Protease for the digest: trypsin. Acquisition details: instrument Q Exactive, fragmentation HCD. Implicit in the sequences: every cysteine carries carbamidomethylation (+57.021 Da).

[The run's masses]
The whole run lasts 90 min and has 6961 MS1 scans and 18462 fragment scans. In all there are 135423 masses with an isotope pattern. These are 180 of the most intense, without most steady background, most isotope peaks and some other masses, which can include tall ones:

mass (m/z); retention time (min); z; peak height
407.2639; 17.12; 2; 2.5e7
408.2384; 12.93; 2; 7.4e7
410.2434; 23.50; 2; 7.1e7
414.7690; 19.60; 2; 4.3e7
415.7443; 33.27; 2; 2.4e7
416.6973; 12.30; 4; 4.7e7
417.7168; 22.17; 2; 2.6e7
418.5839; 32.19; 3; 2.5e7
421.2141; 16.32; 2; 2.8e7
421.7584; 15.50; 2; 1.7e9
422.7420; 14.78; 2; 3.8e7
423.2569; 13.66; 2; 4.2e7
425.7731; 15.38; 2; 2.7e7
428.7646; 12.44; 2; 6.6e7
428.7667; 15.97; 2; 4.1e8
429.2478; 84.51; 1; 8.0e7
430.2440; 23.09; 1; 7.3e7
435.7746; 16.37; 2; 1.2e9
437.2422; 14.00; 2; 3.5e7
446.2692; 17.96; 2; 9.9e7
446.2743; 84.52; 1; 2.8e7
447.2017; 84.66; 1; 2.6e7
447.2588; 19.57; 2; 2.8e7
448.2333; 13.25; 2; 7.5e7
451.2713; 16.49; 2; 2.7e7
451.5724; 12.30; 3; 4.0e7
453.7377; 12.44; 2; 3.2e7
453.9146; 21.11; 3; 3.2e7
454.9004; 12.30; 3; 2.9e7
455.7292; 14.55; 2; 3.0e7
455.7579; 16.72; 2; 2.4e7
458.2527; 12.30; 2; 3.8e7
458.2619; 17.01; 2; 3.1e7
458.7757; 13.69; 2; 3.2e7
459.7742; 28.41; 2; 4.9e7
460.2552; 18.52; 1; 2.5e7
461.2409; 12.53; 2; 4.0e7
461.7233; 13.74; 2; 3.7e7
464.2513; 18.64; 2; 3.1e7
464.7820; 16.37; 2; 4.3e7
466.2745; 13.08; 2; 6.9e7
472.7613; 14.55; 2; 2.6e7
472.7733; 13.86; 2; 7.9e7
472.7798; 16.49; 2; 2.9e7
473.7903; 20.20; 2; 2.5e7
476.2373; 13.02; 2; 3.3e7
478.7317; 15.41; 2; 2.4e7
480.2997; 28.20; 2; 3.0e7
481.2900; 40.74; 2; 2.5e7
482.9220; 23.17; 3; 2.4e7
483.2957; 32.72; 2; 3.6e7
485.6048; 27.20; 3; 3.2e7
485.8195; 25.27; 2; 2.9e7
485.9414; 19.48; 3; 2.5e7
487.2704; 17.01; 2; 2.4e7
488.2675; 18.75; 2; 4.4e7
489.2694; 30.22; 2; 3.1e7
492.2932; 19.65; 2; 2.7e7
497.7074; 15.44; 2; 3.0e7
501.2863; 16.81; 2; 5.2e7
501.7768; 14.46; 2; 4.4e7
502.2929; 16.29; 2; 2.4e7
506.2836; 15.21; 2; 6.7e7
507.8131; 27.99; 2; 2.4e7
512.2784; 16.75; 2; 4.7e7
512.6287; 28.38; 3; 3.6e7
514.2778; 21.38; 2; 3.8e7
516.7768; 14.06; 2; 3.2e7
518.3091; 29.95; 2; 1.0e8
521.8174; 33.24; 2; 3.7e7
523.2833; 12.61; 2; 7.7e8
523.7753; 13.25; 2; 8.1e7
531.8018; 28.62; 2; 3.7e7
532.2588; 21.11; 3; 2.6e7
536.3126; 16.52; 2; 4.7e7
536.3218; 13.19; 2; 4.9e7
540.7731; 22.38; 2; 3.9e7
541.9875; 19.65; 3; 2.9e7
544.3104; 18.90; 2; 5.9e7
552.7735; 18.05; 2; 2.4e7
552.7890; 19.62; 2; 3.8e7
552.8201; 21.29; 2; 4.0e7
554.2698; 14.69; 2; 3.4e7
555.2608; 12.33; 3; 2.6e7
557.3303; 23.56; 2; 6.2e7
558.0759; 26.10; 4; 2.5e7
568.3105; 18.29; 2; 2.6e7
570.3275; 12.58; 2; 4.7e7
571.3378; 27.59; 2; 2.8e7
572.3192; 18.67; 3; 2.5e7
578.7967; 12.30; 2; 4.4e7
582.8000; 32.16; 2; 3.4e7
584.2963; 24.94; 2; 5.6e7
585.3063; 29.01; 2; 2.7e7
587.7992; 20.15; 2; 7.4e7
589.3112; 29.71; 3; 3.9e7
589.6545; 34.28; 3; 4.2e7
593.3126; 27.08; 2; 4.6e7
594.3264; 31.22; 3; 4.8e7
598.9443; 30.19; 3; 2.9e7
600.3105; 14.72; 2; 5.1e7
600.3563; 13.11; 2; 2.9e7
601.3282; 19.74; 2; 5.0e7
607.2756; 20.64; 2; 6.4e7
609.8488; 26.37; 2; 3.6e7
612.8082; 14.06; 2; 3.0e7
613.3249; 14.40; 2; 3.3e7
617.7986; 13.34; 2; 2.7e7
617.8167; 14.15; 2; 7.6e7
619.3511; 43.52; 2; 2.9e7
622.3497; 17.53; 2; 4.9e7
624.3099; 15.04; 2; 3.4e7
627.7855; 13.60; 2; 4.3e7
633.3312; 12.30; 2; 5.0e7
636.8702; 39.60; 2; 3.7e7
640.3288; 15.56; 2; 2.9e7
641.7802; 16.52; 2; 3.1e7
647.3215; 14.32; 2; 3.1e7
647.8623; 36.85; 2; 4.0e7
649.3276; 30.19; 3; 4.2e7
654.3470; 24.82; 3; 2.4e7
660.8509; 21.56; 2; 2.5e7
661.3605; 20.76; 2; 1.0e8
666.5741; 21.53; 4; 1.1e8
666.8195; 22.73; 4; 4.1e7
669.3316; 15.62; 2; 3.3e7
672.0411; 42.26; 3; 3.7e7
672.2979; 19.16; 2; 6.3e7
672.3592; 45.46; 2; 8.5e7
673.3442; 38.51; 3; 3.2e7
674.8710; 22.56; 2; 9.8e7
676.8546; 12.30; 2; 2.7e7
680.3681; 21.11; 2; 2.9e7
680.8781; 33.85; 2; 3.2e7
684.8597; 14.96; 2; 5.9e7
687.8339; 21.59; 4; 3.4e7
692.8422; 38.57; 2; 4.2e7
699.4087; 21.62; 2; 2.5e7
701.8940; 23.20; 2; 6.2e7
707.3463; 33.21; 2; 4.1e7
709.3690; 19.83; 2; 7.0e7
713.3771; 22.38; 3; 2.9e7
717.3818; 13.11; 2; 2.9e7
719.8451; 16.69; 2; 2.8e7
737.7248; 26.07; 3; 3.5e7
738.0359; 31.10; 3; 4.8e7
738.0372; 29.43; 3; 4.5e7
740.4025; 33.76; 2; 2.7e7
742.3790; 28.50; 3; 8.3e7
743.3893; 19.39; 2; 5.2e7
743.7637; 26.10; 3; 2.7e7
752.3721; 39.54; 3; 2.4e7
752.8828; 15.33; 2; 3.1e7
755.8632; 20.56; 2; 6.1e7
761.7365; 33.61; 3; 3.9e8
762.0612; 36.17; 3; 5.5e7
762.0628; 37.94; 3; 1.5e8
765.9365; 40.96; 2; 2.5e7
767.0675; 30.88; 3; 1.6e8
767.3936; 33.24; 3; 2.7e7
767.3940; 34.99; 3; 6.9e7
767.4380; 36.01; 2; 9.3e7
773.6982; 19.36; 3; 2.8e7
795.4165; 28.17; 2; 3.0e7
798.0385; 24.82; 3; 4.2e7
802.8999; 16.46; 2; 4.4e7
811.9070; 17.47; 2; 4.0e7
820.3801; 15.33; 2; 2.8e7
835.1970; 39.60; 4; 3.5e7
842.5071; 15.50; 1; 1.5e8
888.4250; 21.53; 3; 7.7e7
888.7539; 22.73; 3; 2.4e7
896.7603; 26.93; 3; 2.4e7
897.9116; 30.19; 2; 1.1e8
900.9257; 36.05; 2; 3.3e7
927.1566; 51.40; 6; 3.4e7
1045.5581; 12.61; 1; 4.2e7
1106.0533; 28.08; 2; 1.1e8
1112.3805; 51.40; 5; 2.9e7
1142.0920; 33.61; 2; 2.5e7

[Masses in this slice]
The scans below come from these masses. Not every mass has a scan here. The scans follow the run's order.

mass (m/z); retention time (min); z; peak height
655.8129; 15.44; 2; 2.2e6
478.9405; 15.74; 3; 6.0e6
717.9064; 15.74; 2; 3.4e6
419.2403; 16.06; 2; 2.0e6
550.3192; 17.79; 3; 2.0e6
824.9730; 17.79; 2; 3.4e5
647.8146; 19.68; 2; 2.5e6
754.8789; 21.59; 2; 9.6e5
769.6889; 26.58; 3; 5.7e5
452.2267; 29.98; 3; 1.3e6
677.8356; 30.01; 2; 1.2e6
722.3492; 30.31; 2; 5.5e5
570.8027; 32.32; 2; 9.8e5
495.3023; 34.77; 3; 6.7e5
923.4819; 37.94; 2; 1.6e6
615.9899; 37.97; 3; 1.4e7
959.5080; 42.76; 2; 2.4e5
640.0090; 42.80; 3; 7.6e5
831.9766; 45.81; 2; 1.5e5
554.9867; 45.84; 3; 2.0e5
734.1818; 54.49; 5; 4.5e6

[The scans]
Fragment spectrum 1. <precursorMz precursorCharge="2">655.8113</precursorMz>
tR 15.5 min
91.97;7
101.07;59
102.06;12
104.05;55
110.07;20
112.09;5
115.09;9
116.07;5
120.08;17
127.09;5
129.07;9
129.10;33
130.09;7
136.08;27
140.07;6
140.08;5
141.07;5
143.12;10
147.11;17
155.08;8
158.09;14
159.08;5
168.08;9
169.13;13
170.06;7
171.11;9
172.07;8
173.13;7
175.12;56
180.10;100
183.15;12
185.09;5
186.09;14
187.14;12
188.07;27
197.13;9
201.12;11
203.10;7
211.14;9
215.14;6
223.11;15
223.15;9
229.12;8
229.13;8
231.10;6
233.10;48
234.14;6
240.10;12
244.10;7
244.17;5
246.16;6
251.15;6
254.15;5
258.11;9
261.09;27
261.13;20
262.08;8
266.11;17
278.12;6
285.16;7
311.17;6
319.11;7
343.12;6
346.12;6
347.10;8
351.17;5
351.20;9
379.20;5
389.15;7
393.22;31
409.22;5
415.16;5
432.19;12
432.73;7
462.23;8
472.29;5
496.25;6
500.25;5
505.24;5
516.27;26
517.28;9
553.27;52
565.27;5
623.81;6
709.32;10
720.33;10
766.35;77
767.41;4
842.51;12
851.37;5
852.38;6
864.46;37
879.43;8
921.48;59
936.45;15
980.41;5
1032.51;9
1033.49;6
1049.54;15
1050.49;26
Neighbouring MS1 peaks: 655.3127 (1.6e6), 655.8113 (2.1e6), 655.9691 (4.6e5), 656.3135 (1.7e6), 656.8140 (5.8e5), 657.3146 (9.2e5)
Top candidate: LM[Oxidation]NGIGGSGDFAR
How sure: high, 99%
Peak labels: y1 175.12 | y2 246.16 | y3 393.22 | y5 565.27 | y7 709.32 | y8 766.35 | y9 879.43 | y10 936.45 | y11 1050.49 | b2 261.13 | b4 432.19 | y1-NH3 158.09 | y2-NH3 229.13 | b2-CH4SO 197.13 | b3-CH4SO 311.17 | b4-NH3 415.16 | prec-CH4SO(2+) 623.81 | int(NGI) 285.16 | int(M[Oxidation]NG) 319.11 | imm(M) 104.05 | imm(R-NH3) 112.09 | imm(F) 120.08

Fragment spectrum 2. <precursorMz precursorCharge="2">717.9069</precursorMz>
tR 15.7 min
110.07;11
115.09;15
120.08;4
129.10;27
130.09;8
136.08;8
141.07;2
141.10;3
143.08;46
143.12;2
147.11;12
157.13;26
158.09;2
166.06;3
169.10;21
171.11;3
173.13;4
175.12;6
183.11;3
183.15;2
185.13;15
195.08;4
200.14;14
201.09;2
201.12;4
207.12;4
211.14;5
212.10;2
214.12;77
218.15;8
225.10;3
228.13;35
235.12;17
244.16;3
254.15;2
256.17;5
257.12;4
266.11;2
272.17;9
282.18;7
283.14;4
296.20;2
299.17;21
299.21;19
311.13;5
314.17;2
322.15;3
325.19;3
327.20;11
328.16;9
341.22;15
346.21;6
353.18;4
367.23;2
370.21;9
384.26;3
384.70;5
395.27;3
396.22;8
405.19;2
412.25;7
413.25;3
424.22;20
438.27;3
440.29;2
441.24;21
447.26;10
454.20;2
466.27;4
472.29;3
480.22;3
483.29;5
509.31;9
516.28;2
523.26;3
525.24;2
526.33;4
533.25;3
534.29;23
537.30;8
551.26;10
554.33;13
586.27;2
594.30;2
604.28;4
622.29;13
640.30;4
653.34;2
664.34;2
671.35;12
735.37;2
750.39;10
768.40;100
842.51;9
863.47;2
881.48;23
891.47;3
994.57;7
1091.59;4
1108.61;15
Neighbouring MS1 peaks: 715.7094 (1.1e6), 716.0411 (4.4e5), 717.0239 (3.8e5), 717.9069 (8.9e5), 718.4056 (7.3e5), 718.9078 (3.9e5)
Top candidate: AAAINIIPHSTGAAK
How sure: high, 99%
Peak labels: y1 147.11 | y2 218.15 | y4 346.21 | y5 447.26 | y6 534.29 | y7 671.35 | y8 768.40 | y8(2+) 384.70 | y9 881.48 | y10 994.57 | y11 1108.61 | b2 143.08 | b3 214.12 | b4 327.20 | b5 441.24 | b6 554.33 | y1-H2O 129.10 | y1-NH3 130.09 | y2-H2O 200.14 | y2-NH3 201.12 | y6-H2O 516.28 | y7-H2O 653.34 | y8-H2O 750.39 | y9-H2O 863.47 | y11-NH3 1091.59 | b5-NH3 424.22 | b6-NH3 537.30 | a2 115.09 | a4 299.21 | a5 413.25 | a6 526.33 | int(AI-CO) 157.13 | int(IP-CO) 183.15 | int(AI) 185.13 | int(PH-CO) 207.12 | int(IP) 211.14 | int(HS) 225.10 | int(IN) 228.13 | int(PH) 235.12 | int(AAI) 256.17 | int(AIN) 299.17 | int(PHS) 322.15 | int(INI) 341.22 | int(AAIN) 370.21 | int(AINI) 412.25 | int(NIIP) 438.27 | int(PHSTG) 480.22 | int(PHSTGA) 551.26 | imm(H) 110.07

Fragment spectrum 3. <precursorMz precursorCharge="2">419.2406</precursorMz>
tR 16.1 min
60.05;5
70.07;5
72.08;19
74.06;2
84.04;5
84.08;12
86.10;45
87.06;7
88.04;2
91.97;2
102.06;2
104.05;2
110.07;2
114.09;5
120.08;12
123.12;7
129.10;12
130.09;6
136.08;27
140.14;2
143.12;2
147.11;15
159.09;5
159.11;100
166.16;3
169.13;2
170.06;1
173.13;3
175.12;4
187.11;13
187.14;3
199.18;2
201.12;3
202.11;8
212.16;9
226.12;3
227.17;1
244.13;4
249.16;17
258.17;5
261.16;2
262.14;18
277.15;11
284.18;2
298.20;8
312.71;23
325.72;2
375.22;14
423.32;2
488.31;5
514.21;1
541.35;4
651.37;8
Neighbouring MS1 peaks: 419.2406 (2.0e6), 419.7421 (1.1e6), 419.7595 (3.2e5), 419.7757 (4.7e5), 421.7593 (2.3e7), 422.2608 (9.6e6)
Top candidate: SVYIIDK
How sure: high, 98%
Peak labels: y1 147.11 | y2 262.14 | y3 375.22 | y4 488.31 | y5 651.37 | b2 187.11 | y1-H2O 129.10 | y1-NH3 130.09 | y2-H2O 244.13 | a1 60.05 | a2 159.11 | int(II-CO) 199.18 | int(II) 227.17 | int(YI-CO) 249.16 | int(YI) 277.15 | imm(V) 72.08 | imm(K-NH3) 84.08 | imm(L/I) 86.10 | imm(D) 88.04 | imm(Y) 136.08

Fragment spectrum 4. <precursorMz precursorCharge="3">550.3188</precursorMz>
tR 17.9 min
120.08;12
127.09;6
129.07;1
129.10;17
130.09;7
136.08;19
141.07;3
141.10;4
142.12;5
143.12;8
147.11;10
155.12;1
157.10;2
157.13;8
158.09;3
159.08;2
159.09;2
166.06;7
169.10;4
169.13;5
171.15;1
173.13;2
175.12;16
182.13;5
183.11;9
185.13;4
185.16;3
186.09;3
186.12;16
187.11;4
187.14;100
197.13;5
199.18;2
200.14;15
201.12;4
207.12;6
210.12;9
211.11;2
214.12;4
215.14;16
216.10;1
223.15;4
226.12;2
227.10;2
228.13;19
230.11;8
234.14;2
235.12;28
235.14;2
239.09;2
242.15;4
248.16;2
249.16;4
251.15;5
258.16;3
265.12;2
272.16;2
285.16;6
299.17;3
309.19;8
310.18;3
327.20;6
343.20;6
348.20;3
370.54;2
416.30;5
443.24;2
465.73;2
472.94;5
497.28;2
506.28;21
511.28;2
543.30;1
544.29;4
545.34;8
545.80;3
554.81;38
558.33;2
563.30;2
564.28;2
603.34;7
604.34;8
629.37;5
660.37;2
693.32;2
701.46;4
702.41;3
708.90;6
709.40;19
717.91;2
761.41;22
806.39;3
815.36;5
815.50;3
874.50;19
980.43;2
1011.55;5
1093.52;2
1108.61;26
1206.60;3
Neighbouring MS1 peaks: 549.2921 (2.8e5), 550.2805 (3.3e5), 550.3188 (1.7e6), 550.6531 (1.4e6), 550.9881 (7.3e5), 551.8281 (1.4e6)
Top candidate: TIQVVPHITDEIKR
How sure: high, 99%
Peak labels: y1 175.12 | y3 416.30 | y4 545.34 | y5 660.37 | y6 761.41 | y7 874.50 | y8 1011.55 | y8(2+) 506.28 | y9 1108.61 | y9(2+) 554.81 | y10(2+) 604.34 | y12(2+) 717.91 | b2 215.14 | b3 343.20 | y1-NH3 158.09 | y3-NH3(2+) 200.14 | y8-H2O(2+) 497.28 | y9-H2O(2+) 545.80 | y12-H2O(2+) 708.90 | y12-NH3(2+) 709.40 | b2-H2O 197.13 | b10-NH3(2+) 544.29 | a2 187.14 | int(PH-CO) 207.12 | int(HI-CO) 223.15 | int(QV) 228.13 | int(PH) 235.12 | int(IQ) 242.15 | int(HI) 251.15 | int(QVV) 327.20 | int(PHI) 348.20 | int(PHITD) 564.28 | int(PHITDE) 693.32

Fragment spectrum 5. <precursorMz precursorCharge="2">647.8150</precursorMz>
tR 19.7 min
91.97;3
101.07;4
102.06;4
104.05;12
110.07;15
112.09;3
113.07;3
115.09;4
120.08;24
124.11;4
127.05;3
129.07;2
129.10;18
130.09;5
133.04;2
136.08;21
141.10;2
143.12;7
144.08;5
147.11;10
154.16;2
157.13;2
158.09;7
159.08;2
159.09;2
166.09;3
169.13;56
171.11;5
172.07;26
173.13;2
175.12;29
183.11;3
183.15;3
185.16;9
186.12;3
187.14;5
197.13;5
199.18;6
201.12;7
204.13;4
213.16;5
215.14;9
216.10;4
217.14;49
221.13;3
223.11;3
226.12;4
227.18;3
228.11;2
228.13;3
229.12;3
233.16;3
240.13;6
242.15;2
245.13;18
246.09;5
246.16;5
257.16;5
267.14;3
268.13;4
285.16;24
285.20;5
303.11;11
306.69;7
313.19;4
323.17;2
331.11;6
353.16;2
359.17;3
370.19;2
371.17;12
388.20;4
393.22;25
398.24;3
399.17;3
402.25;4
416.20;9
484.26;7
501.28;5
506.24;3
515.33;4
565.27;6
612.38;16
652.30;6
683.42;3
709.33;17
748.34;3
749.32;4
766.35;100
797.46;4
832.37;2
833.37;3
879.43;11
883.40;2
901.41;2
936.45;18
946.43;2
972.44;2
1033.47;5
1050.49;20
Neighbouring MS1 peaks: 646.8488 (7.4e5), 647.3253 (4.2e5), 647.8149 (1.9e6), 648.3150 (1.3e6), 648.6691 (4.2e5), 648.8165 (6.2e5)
Against scan 1, the neutral mass is about 15.99 Da lighter. The peaks in common include scan 1's y2, y3, y5, y7, y8, y9, y10 and y11. Moved by the same mass: scan 1's b2 to 245.13, b4 to 416.20.
Top candidate: LMNGIGGSGDFAR
How sure: high, 99%
Peak labels: y1 175.12 | y2 246.16 | y3 393.22 | y5 565.27 | y6 652.30 | y7 709.33 | y8 766.35 | y9 879.43 | y10 936.45 | y11 1050.49 | b2 245.13 | b3 359.17 | b4 416.20 | y1-NH3 158.09 | y8-H2O 748.34 | y8-NH3 749.32 | y11-NH3 1033.47 | b4-NH3 399.17 | a2 217.14 | a4 388.20 | int(GI-CO) 143.12 | int(NG-CO) 144.08 | int(GI) 171.11 | int(NG) 172.07 | int(GIG) 228.13 | int(MN) 246.09 | int(NGI) 285.16 | int(MNG) 303.11 | imm(M) 104.05 | imm(R-NH3) 112.09 | imm(F) 120.08

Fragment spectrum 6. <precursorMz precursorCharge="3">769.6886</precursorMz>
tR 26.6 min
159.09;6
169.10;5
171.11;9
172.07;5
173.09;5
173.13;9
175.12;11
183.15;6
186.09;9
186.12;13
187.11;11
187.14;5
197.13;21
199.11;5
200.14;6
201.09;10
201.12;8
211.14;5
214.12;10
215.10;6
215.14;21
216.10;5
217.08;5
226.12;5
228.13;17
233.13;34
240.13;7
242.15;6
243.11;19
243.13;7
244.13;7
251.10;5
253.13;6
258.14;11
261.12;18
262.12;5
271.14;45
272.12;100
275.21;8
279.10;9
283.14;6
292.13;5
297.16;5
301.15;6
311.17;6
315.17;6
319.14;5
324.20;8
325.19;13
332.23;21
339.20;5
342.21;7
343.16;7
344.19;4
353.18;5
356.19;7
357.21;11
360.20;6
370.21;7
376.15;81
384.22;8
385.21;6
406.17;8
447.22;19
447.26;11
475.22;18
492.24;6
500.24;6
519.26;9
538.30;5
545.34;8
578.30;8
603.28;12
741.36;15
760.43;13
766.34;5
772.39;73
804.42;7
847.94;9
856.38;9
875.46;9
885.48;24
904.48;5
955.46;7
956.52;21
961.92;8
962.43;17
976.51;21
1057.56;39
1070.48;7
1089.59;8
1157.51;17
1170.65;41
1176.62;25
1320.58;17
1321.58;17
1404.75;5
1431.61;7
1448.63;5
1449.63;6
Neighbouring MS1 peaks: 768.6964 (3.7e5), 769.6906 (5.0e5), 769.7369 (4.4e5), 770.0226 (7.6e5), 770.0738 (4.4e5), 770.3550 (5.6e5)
Top candidate: AAEIPYDVQYSDVDYMDGKK
How sure: high, 99%
Peak labels: y2 275.21 | y3 332.23 | y4 447.26 | y5 578.30 | y6 741.36 | y7 856.38 | y8 955.46 | y9 1070.48 | y10 1157.51 | y11 1320.58 | y12 1448.63 | y16(2+) 961.92 | b3 272.12 | b4 385.21 | y12-NH3 1431.61 | a3 244.13 | a4 357.21 | y16(2+) isotope 962.43 | y11 isotope 1321.58 | y12 isotope 1449.63
Likely co-fragmented peptide: VNGVLTALPVSEAGGR, 2+, precursor 770.43. Ions: y1 175.12 | b2 214.12 | b3 271.14 | y4 360.20 | b4 370.21 | y8 772.39 | y9 885.48 | y10 956.52 | y11 1057.56 | y12 1170.65

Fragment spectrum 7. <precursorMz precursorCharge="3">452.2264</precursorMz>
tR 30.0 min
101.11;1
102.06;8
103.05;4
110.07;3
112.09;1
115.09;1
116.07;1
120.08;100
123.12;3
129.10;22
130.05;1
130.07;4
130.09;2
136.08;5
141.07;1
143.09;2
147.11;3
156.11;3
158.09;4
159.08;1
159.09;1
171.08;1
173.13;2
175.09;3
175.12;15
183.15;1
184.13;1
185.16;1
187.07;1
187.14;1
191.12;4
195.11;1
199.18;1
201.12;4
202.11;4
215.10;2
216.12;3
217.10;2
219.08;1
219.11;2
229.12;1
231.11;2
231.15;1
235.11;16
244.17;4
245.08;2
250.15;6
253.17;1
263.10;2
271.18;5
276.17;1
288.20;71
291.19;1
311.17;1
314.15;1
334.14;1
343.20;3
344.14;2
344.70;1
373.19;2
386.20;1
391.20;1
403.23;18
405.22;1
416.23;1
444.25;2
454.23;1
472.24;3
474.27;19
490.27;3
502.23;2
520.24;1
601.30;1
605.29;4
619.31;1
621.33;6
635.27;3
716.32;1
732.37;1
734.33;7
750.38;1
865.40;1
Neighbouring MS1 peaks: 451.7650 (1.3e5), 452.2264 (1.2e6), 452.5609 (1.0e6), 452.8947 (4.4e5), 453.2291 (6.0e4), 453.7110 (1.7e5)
Top candidate: DFKVDEFADIR
How sure: high, 99%
Peak labels: y1 175.12 | y2 288.20 | y3 403.23 | y4 474.27 | y5 621.33 | y5(2+) 311.17 | y6 750.38 | y7 865.40 | b2 263.10 | b3 391.20 | b4 490.27 | b5 605.29 | b6 734.33 | y1-NH3 158.09 | y2-NH3 271.18 | y3-NH3 386.20 | y6-H2O 732.37 | b3-H2O 373.19 | b6-H2O 716.32 | a2 235.11 | int(AD-CO) 159.08 | int(AD) 187.07 | int(FA-CO) 191.12 | int(DI-CO) 201.12 | int(VD) 215.10 | int(FA) 219.11 | int(DI) 229.12 | int(DE) 245.08 | int(FK) 276.17 | int(FAD) 334.14 | int(KVD) 343.20 | int(VDE) 344.14 | int(KVDE) 472.24 | imm(K) 101.11 | imm(E) 102.06 | imm(R-NH3) 112.09 | imm(F) 120.08

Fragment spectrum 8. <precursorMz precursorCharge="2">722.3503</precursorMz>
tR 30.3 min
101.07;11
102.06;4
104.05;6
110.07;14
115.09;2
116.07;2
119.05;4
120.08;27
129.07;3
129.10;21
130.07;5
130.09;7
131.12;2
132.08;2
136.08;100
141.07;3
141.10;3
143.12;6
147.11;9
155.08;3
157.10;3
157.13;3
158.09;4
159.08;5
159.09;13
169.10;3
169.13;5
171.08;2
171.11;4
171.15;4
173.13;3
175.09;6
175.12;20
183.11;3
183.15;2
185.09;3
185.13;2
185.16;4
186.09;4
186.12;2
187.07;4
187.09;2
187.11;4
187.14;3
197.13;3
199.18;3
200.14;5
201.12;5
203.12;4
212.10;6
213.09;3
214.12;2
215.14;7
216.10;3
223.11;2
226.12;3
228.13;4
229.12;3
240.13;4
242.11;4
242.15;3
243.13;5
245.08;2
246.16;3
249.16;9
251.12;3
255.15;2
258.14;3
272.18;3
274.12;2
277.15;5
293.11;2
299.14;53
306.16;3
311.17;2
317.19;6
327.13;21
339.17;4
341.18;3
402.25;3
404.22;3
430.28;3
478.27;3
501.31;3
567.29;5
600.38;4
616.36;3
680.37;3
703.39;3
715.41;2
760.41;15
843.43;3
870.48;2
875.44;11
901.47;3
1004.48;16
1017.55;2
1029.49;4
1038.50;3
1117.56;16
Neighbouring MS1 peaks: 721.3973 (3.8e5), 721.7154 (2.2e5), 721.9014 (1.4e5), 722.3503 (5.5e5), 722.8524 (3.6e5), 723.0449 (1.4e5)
Top candidate: YYLEDGSWIAAR
How sure: high, 99%
Peak labels: y1 175.12 | y2 246.16 | y3 317.19 | y4 430.28 | y5 616.36 | y6 703.39 | y7 760.41 | y8 875.44 | y9 1004.48 | y10 1117.56 | b2 327.13 | y1-NH3 158.09 | a2 299.14 | int(IA-CO) 157.13 | int(IA) 185.13 | int(LE-CO) 215.14 | int(LE) 243.13 | int(ED) 245.08 | int(YL-CO) 249.16 | int(SW) 274.12 | int(YL) 277.15 | imm(E) 102.06 | imm(Y) 136.08 | imm(W) 159.09

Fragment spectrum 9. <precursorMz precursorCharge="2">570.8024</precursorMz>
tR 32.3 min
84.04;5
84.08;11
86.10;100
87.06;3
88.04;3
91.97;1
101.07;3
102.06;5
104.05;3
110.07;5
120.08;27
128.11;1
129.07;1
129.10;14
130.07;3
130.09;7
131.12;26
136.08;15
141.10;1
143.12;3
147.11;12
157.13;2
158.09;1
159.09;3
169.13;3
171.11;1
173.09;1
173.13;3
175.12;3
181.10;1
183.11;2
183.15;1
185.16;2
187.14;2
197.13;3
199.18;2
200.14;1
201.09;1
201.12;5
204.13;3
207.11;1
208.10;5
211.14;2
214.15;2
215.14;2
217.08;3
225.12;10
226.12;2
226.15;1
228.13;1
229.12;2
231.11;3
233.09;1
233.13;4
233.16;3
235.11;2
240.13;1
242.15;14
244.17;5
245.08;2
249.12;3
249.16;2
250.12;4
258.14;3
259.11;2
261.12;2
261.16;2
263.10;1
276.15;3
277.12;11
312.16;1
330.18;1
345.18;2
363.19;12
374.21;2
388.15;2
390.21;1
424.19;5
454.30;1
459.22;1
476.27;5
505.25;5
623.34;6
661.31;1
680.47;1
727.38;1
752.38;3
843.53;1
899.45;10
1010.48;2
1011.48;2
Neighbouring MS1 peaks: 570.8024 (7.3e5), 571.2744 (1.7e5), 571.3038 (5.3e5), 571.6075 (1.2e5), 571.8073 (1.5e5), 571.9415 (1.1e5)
Top candidate: LQFEFLSEK
How sure: high, 99%
Peak labels: y1 147.11 | y2 276.15 | y3 363.19 | y4 476.27 | y5 623.34 | y6 752.38 | y7 899.45 | b2 242.15 | y1-H2O 129.10 | y1-NH3 130.09 | y2-H2O 258.14 | y3-H2O 345.18 | y8-NH3 1010.48 | y8-H2O(2+) 505.25 | b2-NH3 225.12 | a2 214.15 | int(LS-CO) 173.13 | int(LS-H2O) 183.11 | int(LS) 201.12 | int(SE) 217.08 | int(FL-CO) 233.16 | int(FE-CO) 249.12 | int(FE-H2O) 259.11 | int(FL) 261.16 | int(FE) 277.12 | int(FEF) 424.19 | imm(E-H2O) 84.04 | imm(K-NH3) 84.08 | imm(L/I) 86.10 | imm(Q) 101.07 | imm(E) 102.06 | imm(F) 120.08 | y8-NH3 isotope 1011.48

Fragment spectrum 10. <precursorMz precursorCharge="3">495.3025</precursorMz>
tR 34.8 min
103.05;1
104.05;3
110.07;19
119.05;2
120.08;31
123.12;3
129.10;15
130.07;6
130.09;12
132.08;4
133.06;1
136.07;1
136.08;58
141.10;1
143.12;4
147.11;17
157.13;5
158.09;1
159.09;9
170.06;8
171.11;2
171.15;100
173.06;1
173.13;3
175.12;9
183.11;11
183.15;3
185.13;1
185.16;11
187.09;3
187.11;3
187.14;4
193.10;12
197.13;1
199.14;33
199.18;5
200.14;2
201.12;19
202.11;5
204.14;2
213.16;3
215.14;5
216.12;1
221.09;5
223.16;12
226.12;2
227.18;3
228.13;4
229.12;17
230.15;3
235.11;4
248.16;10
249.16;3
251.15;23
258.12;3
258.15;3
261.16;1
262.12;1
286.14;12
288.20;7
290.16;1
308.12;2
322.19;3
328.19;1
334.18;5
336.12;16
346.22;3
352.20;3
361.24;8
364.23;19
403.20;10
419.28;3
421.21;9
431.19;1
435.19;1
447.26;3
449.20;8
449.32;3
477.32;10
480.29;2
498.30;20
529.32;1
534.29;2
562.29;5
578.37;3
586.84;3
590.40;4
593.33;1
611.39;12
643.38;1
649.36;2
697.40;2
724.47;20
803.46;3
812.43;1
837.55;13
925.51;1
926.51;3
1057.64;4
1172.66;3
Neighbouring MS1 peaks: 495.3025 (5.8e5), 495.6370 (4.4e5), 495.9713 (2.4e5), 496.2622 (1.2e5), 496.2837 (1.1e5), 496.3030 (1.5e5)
Top candidate: no peptide assigned

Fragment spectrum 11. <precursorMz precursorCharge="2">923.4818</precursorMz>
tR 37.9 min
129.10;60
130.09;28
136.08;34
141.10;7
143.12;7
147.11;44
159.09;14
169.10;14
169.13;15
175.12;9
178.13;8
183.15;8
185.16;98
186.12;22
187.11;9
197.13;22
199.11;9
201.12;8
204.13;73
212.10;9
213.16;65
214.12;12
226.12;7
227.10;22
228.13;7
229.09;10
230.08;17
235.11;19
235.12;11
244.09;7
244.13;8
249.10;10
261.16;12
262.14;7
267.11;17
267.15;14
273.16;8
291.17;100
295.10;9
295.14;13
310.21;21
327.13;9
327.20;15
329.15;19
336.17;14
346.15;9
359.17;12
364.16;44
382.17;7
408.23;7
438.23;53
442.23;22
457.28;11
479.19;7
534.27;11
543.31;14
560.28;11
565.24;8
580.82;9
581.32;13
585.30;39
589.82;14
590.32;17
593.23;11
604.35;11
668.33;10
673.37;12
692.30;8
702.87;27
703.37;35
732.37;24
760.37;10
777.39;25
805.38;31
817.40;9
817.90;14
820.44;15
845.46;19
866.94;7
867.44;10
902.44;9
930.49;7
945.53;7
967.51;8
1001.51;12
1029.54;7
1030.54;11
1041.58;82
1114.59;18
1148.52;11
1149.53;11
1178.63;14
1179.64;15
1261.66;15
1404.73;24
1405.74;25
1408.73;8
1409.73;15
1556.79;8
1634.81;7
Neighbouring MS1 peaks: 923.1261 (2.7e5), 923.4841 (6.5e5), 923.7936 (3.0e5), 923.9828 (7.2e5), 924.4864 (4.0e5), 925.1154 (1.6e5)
Top candidate: IVNDPEHPVLFFFSGK
How sure: high, 99%
Peak labels: y1 147.11 | y2 204.13 | y3 291.17 | y4 438.23 | y5 585.30 | y6 732.37 | y7 845.46 | y9 1041.58 | y10 1178.63 | y10(2+) 589.82 | y12 1404.73 | y12(2+) 702.87 | y13(2+) 760.37 | y14(2+) 817.40 | y15(2+) 866.94 | b2 213.16 | b3 327.20 | b4 442.23 | b6 668.33 | b7 805.38 | b8 902.44 | b9 1001.51 | b10 1114.59 | b11 1261.66 | b12 1408.73 | y1-H2O 129.10 | y1-NH3 130.09 | y2-H2O 186.12 | y2-NH3 187.11 | y3-H2O 273.16 | y10-H2O(2+) 580.82 | a2 185.16 | a7 777.39 | int(PV-CO) 169.13 | int(PV) 197.13 | int(PE-CO) 199.11 | int(VN) 214.12 | int(PE) 227.10 | int(ND) 230.08 | int(FS) 235.11 | int(HP) 235.12 | int(EH-H2O) 249.10 | int(LF) 261.16 | int(EH) 267.11 | int(FF-CO) 267.15 | int(FF) 295.14 | int(PVL) 310.21 | int(NDP) 327.13 | int(VND) 329.15 | int(PEH-H2O) 346.15 | int(PEH) 364.16 | int(FFS) 382.17 | int(LFF) 408.23 | int(PVLF) 457.28 | int(DPEH) 479.19 | int(PEHPV) 560.28 | int(PVLFF) 604.35 | int(PEHPVL) 673.37 | y10-H2O(2+) isotope 581.32 | y10(2+) isotope 590.32 | y12(2+) isotope 703.37 | y14(2+) isotope 817.90 | y15(2+) isotope 867.44 | y10 isotope 1179.64 | y12 isotope 1405.74

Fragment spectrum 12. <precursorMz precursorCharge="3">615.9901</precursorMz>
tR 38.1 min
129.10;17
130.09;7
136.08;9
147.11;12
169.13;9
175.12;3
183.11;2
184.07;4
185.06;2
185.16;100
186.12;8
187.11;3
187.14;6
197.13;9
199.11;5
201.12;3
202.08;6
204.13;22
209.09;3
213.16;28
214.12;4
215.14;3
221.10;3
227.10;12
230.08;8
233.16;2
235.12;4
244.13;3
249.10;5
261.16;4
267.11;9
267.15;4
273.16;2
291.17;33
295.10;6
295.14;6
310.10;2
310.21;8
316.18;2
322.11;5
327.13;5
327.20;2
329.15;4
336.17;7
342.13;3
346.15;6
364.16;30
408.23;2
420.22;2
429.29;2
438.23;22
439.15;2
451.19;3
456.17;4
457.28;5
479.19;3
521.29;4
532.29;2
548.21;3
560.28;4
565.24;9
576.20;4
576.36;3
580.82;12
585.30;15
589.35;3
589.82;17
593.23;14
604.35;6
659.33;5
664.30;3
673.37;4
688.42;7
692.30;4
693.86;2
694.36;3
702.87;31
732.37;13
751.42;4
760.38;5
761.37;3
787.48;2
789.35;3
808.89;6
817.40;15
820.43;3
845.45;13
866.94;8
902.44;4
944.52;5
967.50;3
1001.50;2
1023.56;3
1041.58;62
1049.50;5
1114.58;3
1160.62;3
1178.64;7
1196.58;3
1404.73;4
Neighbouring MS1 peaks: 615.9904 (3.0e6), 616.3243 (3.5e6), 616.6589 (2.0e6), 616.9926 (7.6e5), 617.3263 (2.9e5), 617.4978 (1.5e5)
Same neutral mass as scan 11, at another charge and at about the same time. Recurring here: scan 11's y9, y10, y10(2+), y12, y12(2+), y13(2+), y14(2+) and y15(2+).
Top candidate: IVNDPEHPVLFFFSGK
How sure: high, 99%
Peak labels: y1 147.11 | y2 204.13 | y3 291.17 | y4 438.23 | y5 585.30 | y6 732.37 | y7 845.45 | y8 944.52 | y9 1041.58 | y9(2+) 521.29 | y10 1178.64 | y10(2+) 589.82 | y12 1404.73 | y12(2+) 702.87 | y13(2+) 760.38 | y14(2+) 817.40 | y15(2+) 866.94 | b2 213.16 | b3 327.20 | b8 902.44 | b9 1001.50 | b10 1114.58 | y1-H2O 129.10 | y1-NH3 130.09 | y2-H2O 186.12 | y2-NH3 187.11 | y3-H2O 273.16 | y4-H2O 420.22 | y9-H2O 1023.56 | y10-H2O 1160.62 | y10-H2O(2+) 580.82 | y12-H2O(2+) 693.86 | y14-NH3(2+) 808.89 | a2 185.16 | int(PV-CO) 169.13 | int(PV) 197.13 | int(PE-CO) 199.11 | int(ND-CO) 202.08 | int(PE-H2O) 209.09 | int(VN) 214.12 | int(PE) 227.10 | int(ND) 230.08 | int(LF-CO) 233.16 | int(HP) 235.12 | int(EH-H2O) 249.10 | int(LF) 261.16 | int(EH) 267.11 | int(FF-CO) 267.15 | int(FF) 295.14 | int(PVL) 310.21 | int(NDP) 327.13 | int(VND) 329.15 | int(DPE) 342.13 | int(PEH-H2O) 346.15 | int(PEH) 364.16 | int(LFF) 408.23 | int(NDPE) 456.17 | int(PVLF) 457.28 | int(DPEH) 479.19 | int(PEHPV) 560.28 | int(PVLFF) 604.35 | int(PEHPVL) 673.37 | int(PVLFFF) 751.42 | y12-H2O(2+) isotope 694.36

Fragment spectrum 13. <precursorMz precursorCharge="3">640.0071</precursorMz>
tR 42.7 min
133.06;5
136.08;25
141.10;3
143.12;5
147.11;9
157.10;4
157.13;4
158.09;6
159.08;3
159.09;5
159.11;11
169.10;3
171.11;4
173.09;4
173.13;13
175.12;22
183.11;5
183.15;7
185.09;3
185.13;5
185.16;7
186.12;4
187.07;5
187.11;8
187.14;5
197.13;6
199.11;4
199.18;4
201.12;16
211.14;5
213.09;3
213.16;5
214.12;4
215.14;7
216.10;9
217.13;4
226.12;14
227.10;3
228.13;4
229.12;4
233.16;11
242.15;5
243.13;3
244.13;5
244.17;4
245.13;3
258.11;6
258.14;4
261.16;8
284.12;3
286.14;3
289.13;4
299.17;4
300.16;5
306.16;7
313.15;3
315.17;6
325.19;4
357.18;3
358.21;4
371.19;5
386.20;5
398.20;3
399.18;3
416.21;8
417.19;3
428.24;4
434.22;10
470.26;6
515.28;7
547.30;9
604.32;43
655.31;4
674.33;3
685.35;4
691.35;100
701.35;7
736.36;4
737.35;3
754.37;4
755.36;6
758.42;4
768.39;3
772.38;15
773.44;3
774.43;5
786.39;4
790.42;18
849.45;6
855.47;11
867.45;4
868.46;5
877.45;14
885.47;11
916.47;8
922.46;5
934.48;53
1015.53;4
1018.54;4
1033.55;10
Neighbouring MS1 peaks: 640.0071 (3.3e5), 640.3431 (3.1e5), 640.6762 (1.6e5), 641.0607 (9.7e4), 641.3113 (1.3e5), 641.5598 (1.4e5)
Top candidate: VTTNVADALVGSVSGLQMR
How sure: high, 99%
Peak labels: y1 175.12 | y2 306.16 | y3 434.22 | y4 547.30 | y5 604.32 | y6 691.35 | y7 790.42 | y8 877.45 | y9 934.48 | y10 1033.55 | b2 201.12 | b4 416.21 | b5 515.28 | b7 701.35 | b8 772.38 | b9 885.47 | y1-NH3 158.09 | y2-NH3 289.13 | y3-NH3 417.19 | y6-NH3 674.33 | y9-H2O 916.47 | y10-H2O 1015.53 | b2-H2O 183.11 | b4-H2O 398.20 | b4-NH3 399.18 | b8-H2O 754.37 | b8-NH3 755.36 | b9-H2O 867.45 | a2 173.13 | int(VA-CO) 143.12 | int(VG) 157.10 | int(AL-CO) 157.13 | int(AD-CO) 159.08 | int(SV-CO) 159.11 | int(SV-H2O) 169.10 | int(VA) 171.11 | int(AL) 185.13 | int(LV-CO) 185.16 | int(NV-CO) 186.12 | int(AD) 187.07 | int(SV) 187.11 | int(LV) 213.16 | int(NV) 214.12 | int(TN) 216.10 | int(VGS-H2O) 226.12 | int(LQ) 242.15 | int(VGS) 244.13 | int(ADA) 258.11 | int(SGL) 258.14 | int(VAD) 286.14 | int(GLQ) 299.17 | int(DAL) 300.16 | int(TNV) 315.17 | int(VADA) 357.18 | int(ADAL) 371.19 | int(TNVA) 386.20

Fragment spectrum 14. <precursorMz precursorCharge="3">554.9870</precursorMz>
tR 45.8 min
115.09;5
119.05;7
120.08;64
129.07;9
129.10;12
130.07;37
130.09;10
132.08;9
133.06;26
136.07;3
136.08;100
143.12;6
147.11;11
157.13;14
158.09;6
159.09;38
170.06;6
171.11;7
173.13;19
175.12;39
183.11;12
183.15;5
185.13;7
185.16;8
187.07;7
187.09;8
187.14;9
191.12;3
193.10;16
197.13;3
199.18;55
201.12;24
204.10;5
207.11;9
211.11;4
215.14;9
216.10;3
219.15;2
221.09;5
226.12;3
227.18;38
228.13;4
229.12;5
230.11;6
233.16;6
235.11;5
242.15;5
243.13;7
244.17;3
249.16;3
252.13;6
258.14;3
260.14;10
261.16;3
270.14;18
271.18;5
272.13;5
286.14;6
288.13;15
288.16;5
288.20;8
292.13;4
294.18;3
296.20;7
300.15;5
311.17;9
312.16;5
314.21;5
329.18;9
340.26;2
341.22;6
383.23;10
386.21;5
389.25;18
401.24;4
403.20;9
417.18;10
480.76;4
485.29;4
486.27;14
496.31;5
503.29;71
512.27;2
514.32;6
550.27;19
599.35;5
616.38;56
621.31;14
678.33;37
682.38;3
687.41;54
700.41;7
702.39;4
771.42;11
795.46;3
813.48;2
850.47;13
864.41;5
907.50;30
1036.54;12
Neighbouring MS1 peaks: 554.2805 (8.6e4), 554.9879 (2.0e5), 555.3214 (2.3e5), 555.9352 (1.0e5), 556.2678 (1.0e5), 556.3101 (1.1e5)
Top candidate: ILLSSLEGYAINTIR
How sure: high, 99%
Peak labels: y1 175.12 | y2 288.20 | y3 389.25 | y4 503.29 | y5 616.38 | y6 687.41 | y8 907.50 | y9 1036.54 | b2 227.18 | b3 340.26 | b5 514.32 | b8 813.48 | y1-NH3 158.09 | y2-NH3 271.18 | y4-H2O 485.29 | y4-NH3 486.27 | y5-NH3 599.35 | b5-H2O 496.31 | b8-H2O 795.46 | a2 199.18 | int(AI-CO) 157.13 | int(LS-CO) 173.13 | int(LS-H2O) 183.11 | int(AI) 185.13 | int(EG) 187.07 | int(TI-CO) 187.14 | int(GY-CO) 193.10 | int(TI-H2O) 197.13 | int(LS) 201.12 | int(YA-CO) 207.11 | int(TI) 215.14 | int(NT) 216.10 | int(GY) 221.09 | int(IN) 228.13 | int(YA) 235.11 | int(LE) 243.13 | int(LSS-H2O) 270.14 | int(LSS) 288.16 | int(GYA) 292.13 | int(LLS-H2O) 296.20 | int(LEG) 300.15 | int(INT-H2O) 311.17 | int(LLS) 314.21 | int(INT) 329.18 | int(LLSS) 401.24 | imm(Y) 136.08

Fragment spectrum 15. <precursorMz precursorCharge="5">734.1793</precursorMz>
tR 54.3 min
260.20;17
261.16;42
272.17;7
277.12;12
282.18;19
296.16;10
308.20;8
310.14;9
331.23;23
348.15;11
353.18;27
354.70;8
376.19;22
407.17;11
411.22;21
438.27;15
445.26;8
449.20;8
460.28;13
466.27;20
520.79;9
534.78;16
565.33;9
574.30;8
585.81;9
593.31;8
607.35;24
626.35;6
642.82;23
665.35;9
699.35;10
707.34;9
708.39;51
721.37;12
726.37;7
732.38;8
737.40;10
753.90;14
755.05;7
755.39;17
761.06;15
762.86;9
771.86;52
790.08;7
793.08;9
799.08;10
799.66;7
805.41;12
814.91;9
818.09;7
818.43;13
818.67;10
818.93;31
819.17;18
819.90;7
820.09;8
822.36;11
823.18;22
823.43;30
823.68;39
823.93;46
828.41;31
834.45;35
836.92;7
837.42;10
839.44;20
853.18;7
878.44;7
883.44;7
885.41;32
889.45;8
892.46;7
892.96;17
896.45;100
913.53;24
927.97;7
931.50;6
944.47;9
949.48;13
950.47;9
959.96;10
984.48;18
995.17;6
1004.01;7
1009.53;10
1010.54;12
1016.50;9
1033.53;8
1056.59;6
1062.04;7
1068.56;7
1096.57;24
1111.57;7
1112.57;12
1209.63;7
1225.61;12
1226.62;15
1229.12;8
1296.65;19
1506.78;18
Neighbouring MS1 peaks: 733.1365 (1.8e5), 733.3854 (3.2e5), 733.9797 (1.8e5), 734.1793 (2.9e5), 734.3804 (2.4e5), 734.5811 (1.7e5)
Top candidate: FLDPPLHEFLPH[Oxidation]TDDEIKPLAESLGMTFEALK
How sure: low, 60%
Competing matches: FLDPPLHEFLP[Oxidation]HTDDEIKPLAESLGMTFEALK, very low, 25%
Localization is not certain.
Peak labels (first sequence): y2 260.20 | y3 331.23 | y4 460.28 | y5 607.35 | y6 708.39 | y6(2+) 354.70 | y7 839.44 | y8 896.45 | y9 1009.53 | y10 1096.57 | y11 1225.61 | y12 1296.65 | y14 1506.78 | y14(2+) 753.90 | b2 261.16 | b3 376.19 | b8 949.48 | b10 1209.63 | y8-H2O 878.44 | b12-H2O(2+) 721.37 | int(PLA) 282.18 | int(PPL) 308.20 | int(DPP) 310.14 | int(FEA) 348.15 | int(PLAE) 411.22 | int(PPLH) 445.26 | int(TFEA) 449.20 | int(PPLHE) 574.30 | int(PLHEFL) 737.40 | y9 isotope 1010.54 | y11 isotope 1226.62

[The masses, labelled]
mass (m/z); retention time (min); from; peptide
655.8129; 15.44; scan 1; LM[Oxidation]NGIGGSGDFAR
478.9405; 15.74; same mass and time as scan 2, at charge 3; AAAINIIPHSTGAAK
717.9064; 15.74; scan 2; AAAINIIPHSTGAAK
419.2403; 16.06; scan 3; SVYIIDK
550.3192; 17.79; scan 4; TIQVVPHITDEIKR
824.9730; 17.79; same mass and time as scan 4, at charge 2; TIQVVPHITDEIKR
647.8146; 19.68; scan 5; LMNGIGGSGDFAR
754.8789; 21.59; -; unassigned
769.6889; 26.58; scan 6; AAEIPYDVQYSDVDYMDGKK
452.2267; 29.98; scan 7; DFKVDEFADIR
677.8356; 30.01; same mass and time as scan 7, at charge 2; DFKVDEFADIR
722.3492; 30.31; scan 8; YYLEDGSWIAAR
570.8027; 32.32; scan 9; LQFEFLSEK
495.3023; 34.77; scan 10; unassigned
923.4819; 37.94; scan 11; IVNDPEHPVLFFFSGK
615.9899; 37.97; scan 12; IVNDPEHPVLFFFSGK
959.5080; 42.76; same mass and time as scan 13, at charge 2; VTTNVADALVGSVSGLQMR
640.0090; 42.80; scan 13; VTTNVADALVGSVSGLQMR
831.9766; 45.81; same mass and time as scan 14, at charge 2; ILLSSLEGYAINTIR
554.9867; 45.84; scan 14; ILLSSLEGYAINTIR
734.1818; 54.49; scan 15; FLDPPLHEFLPH[Oxidation]TDDEIKPLAESLGMTFEALK (site uncertain)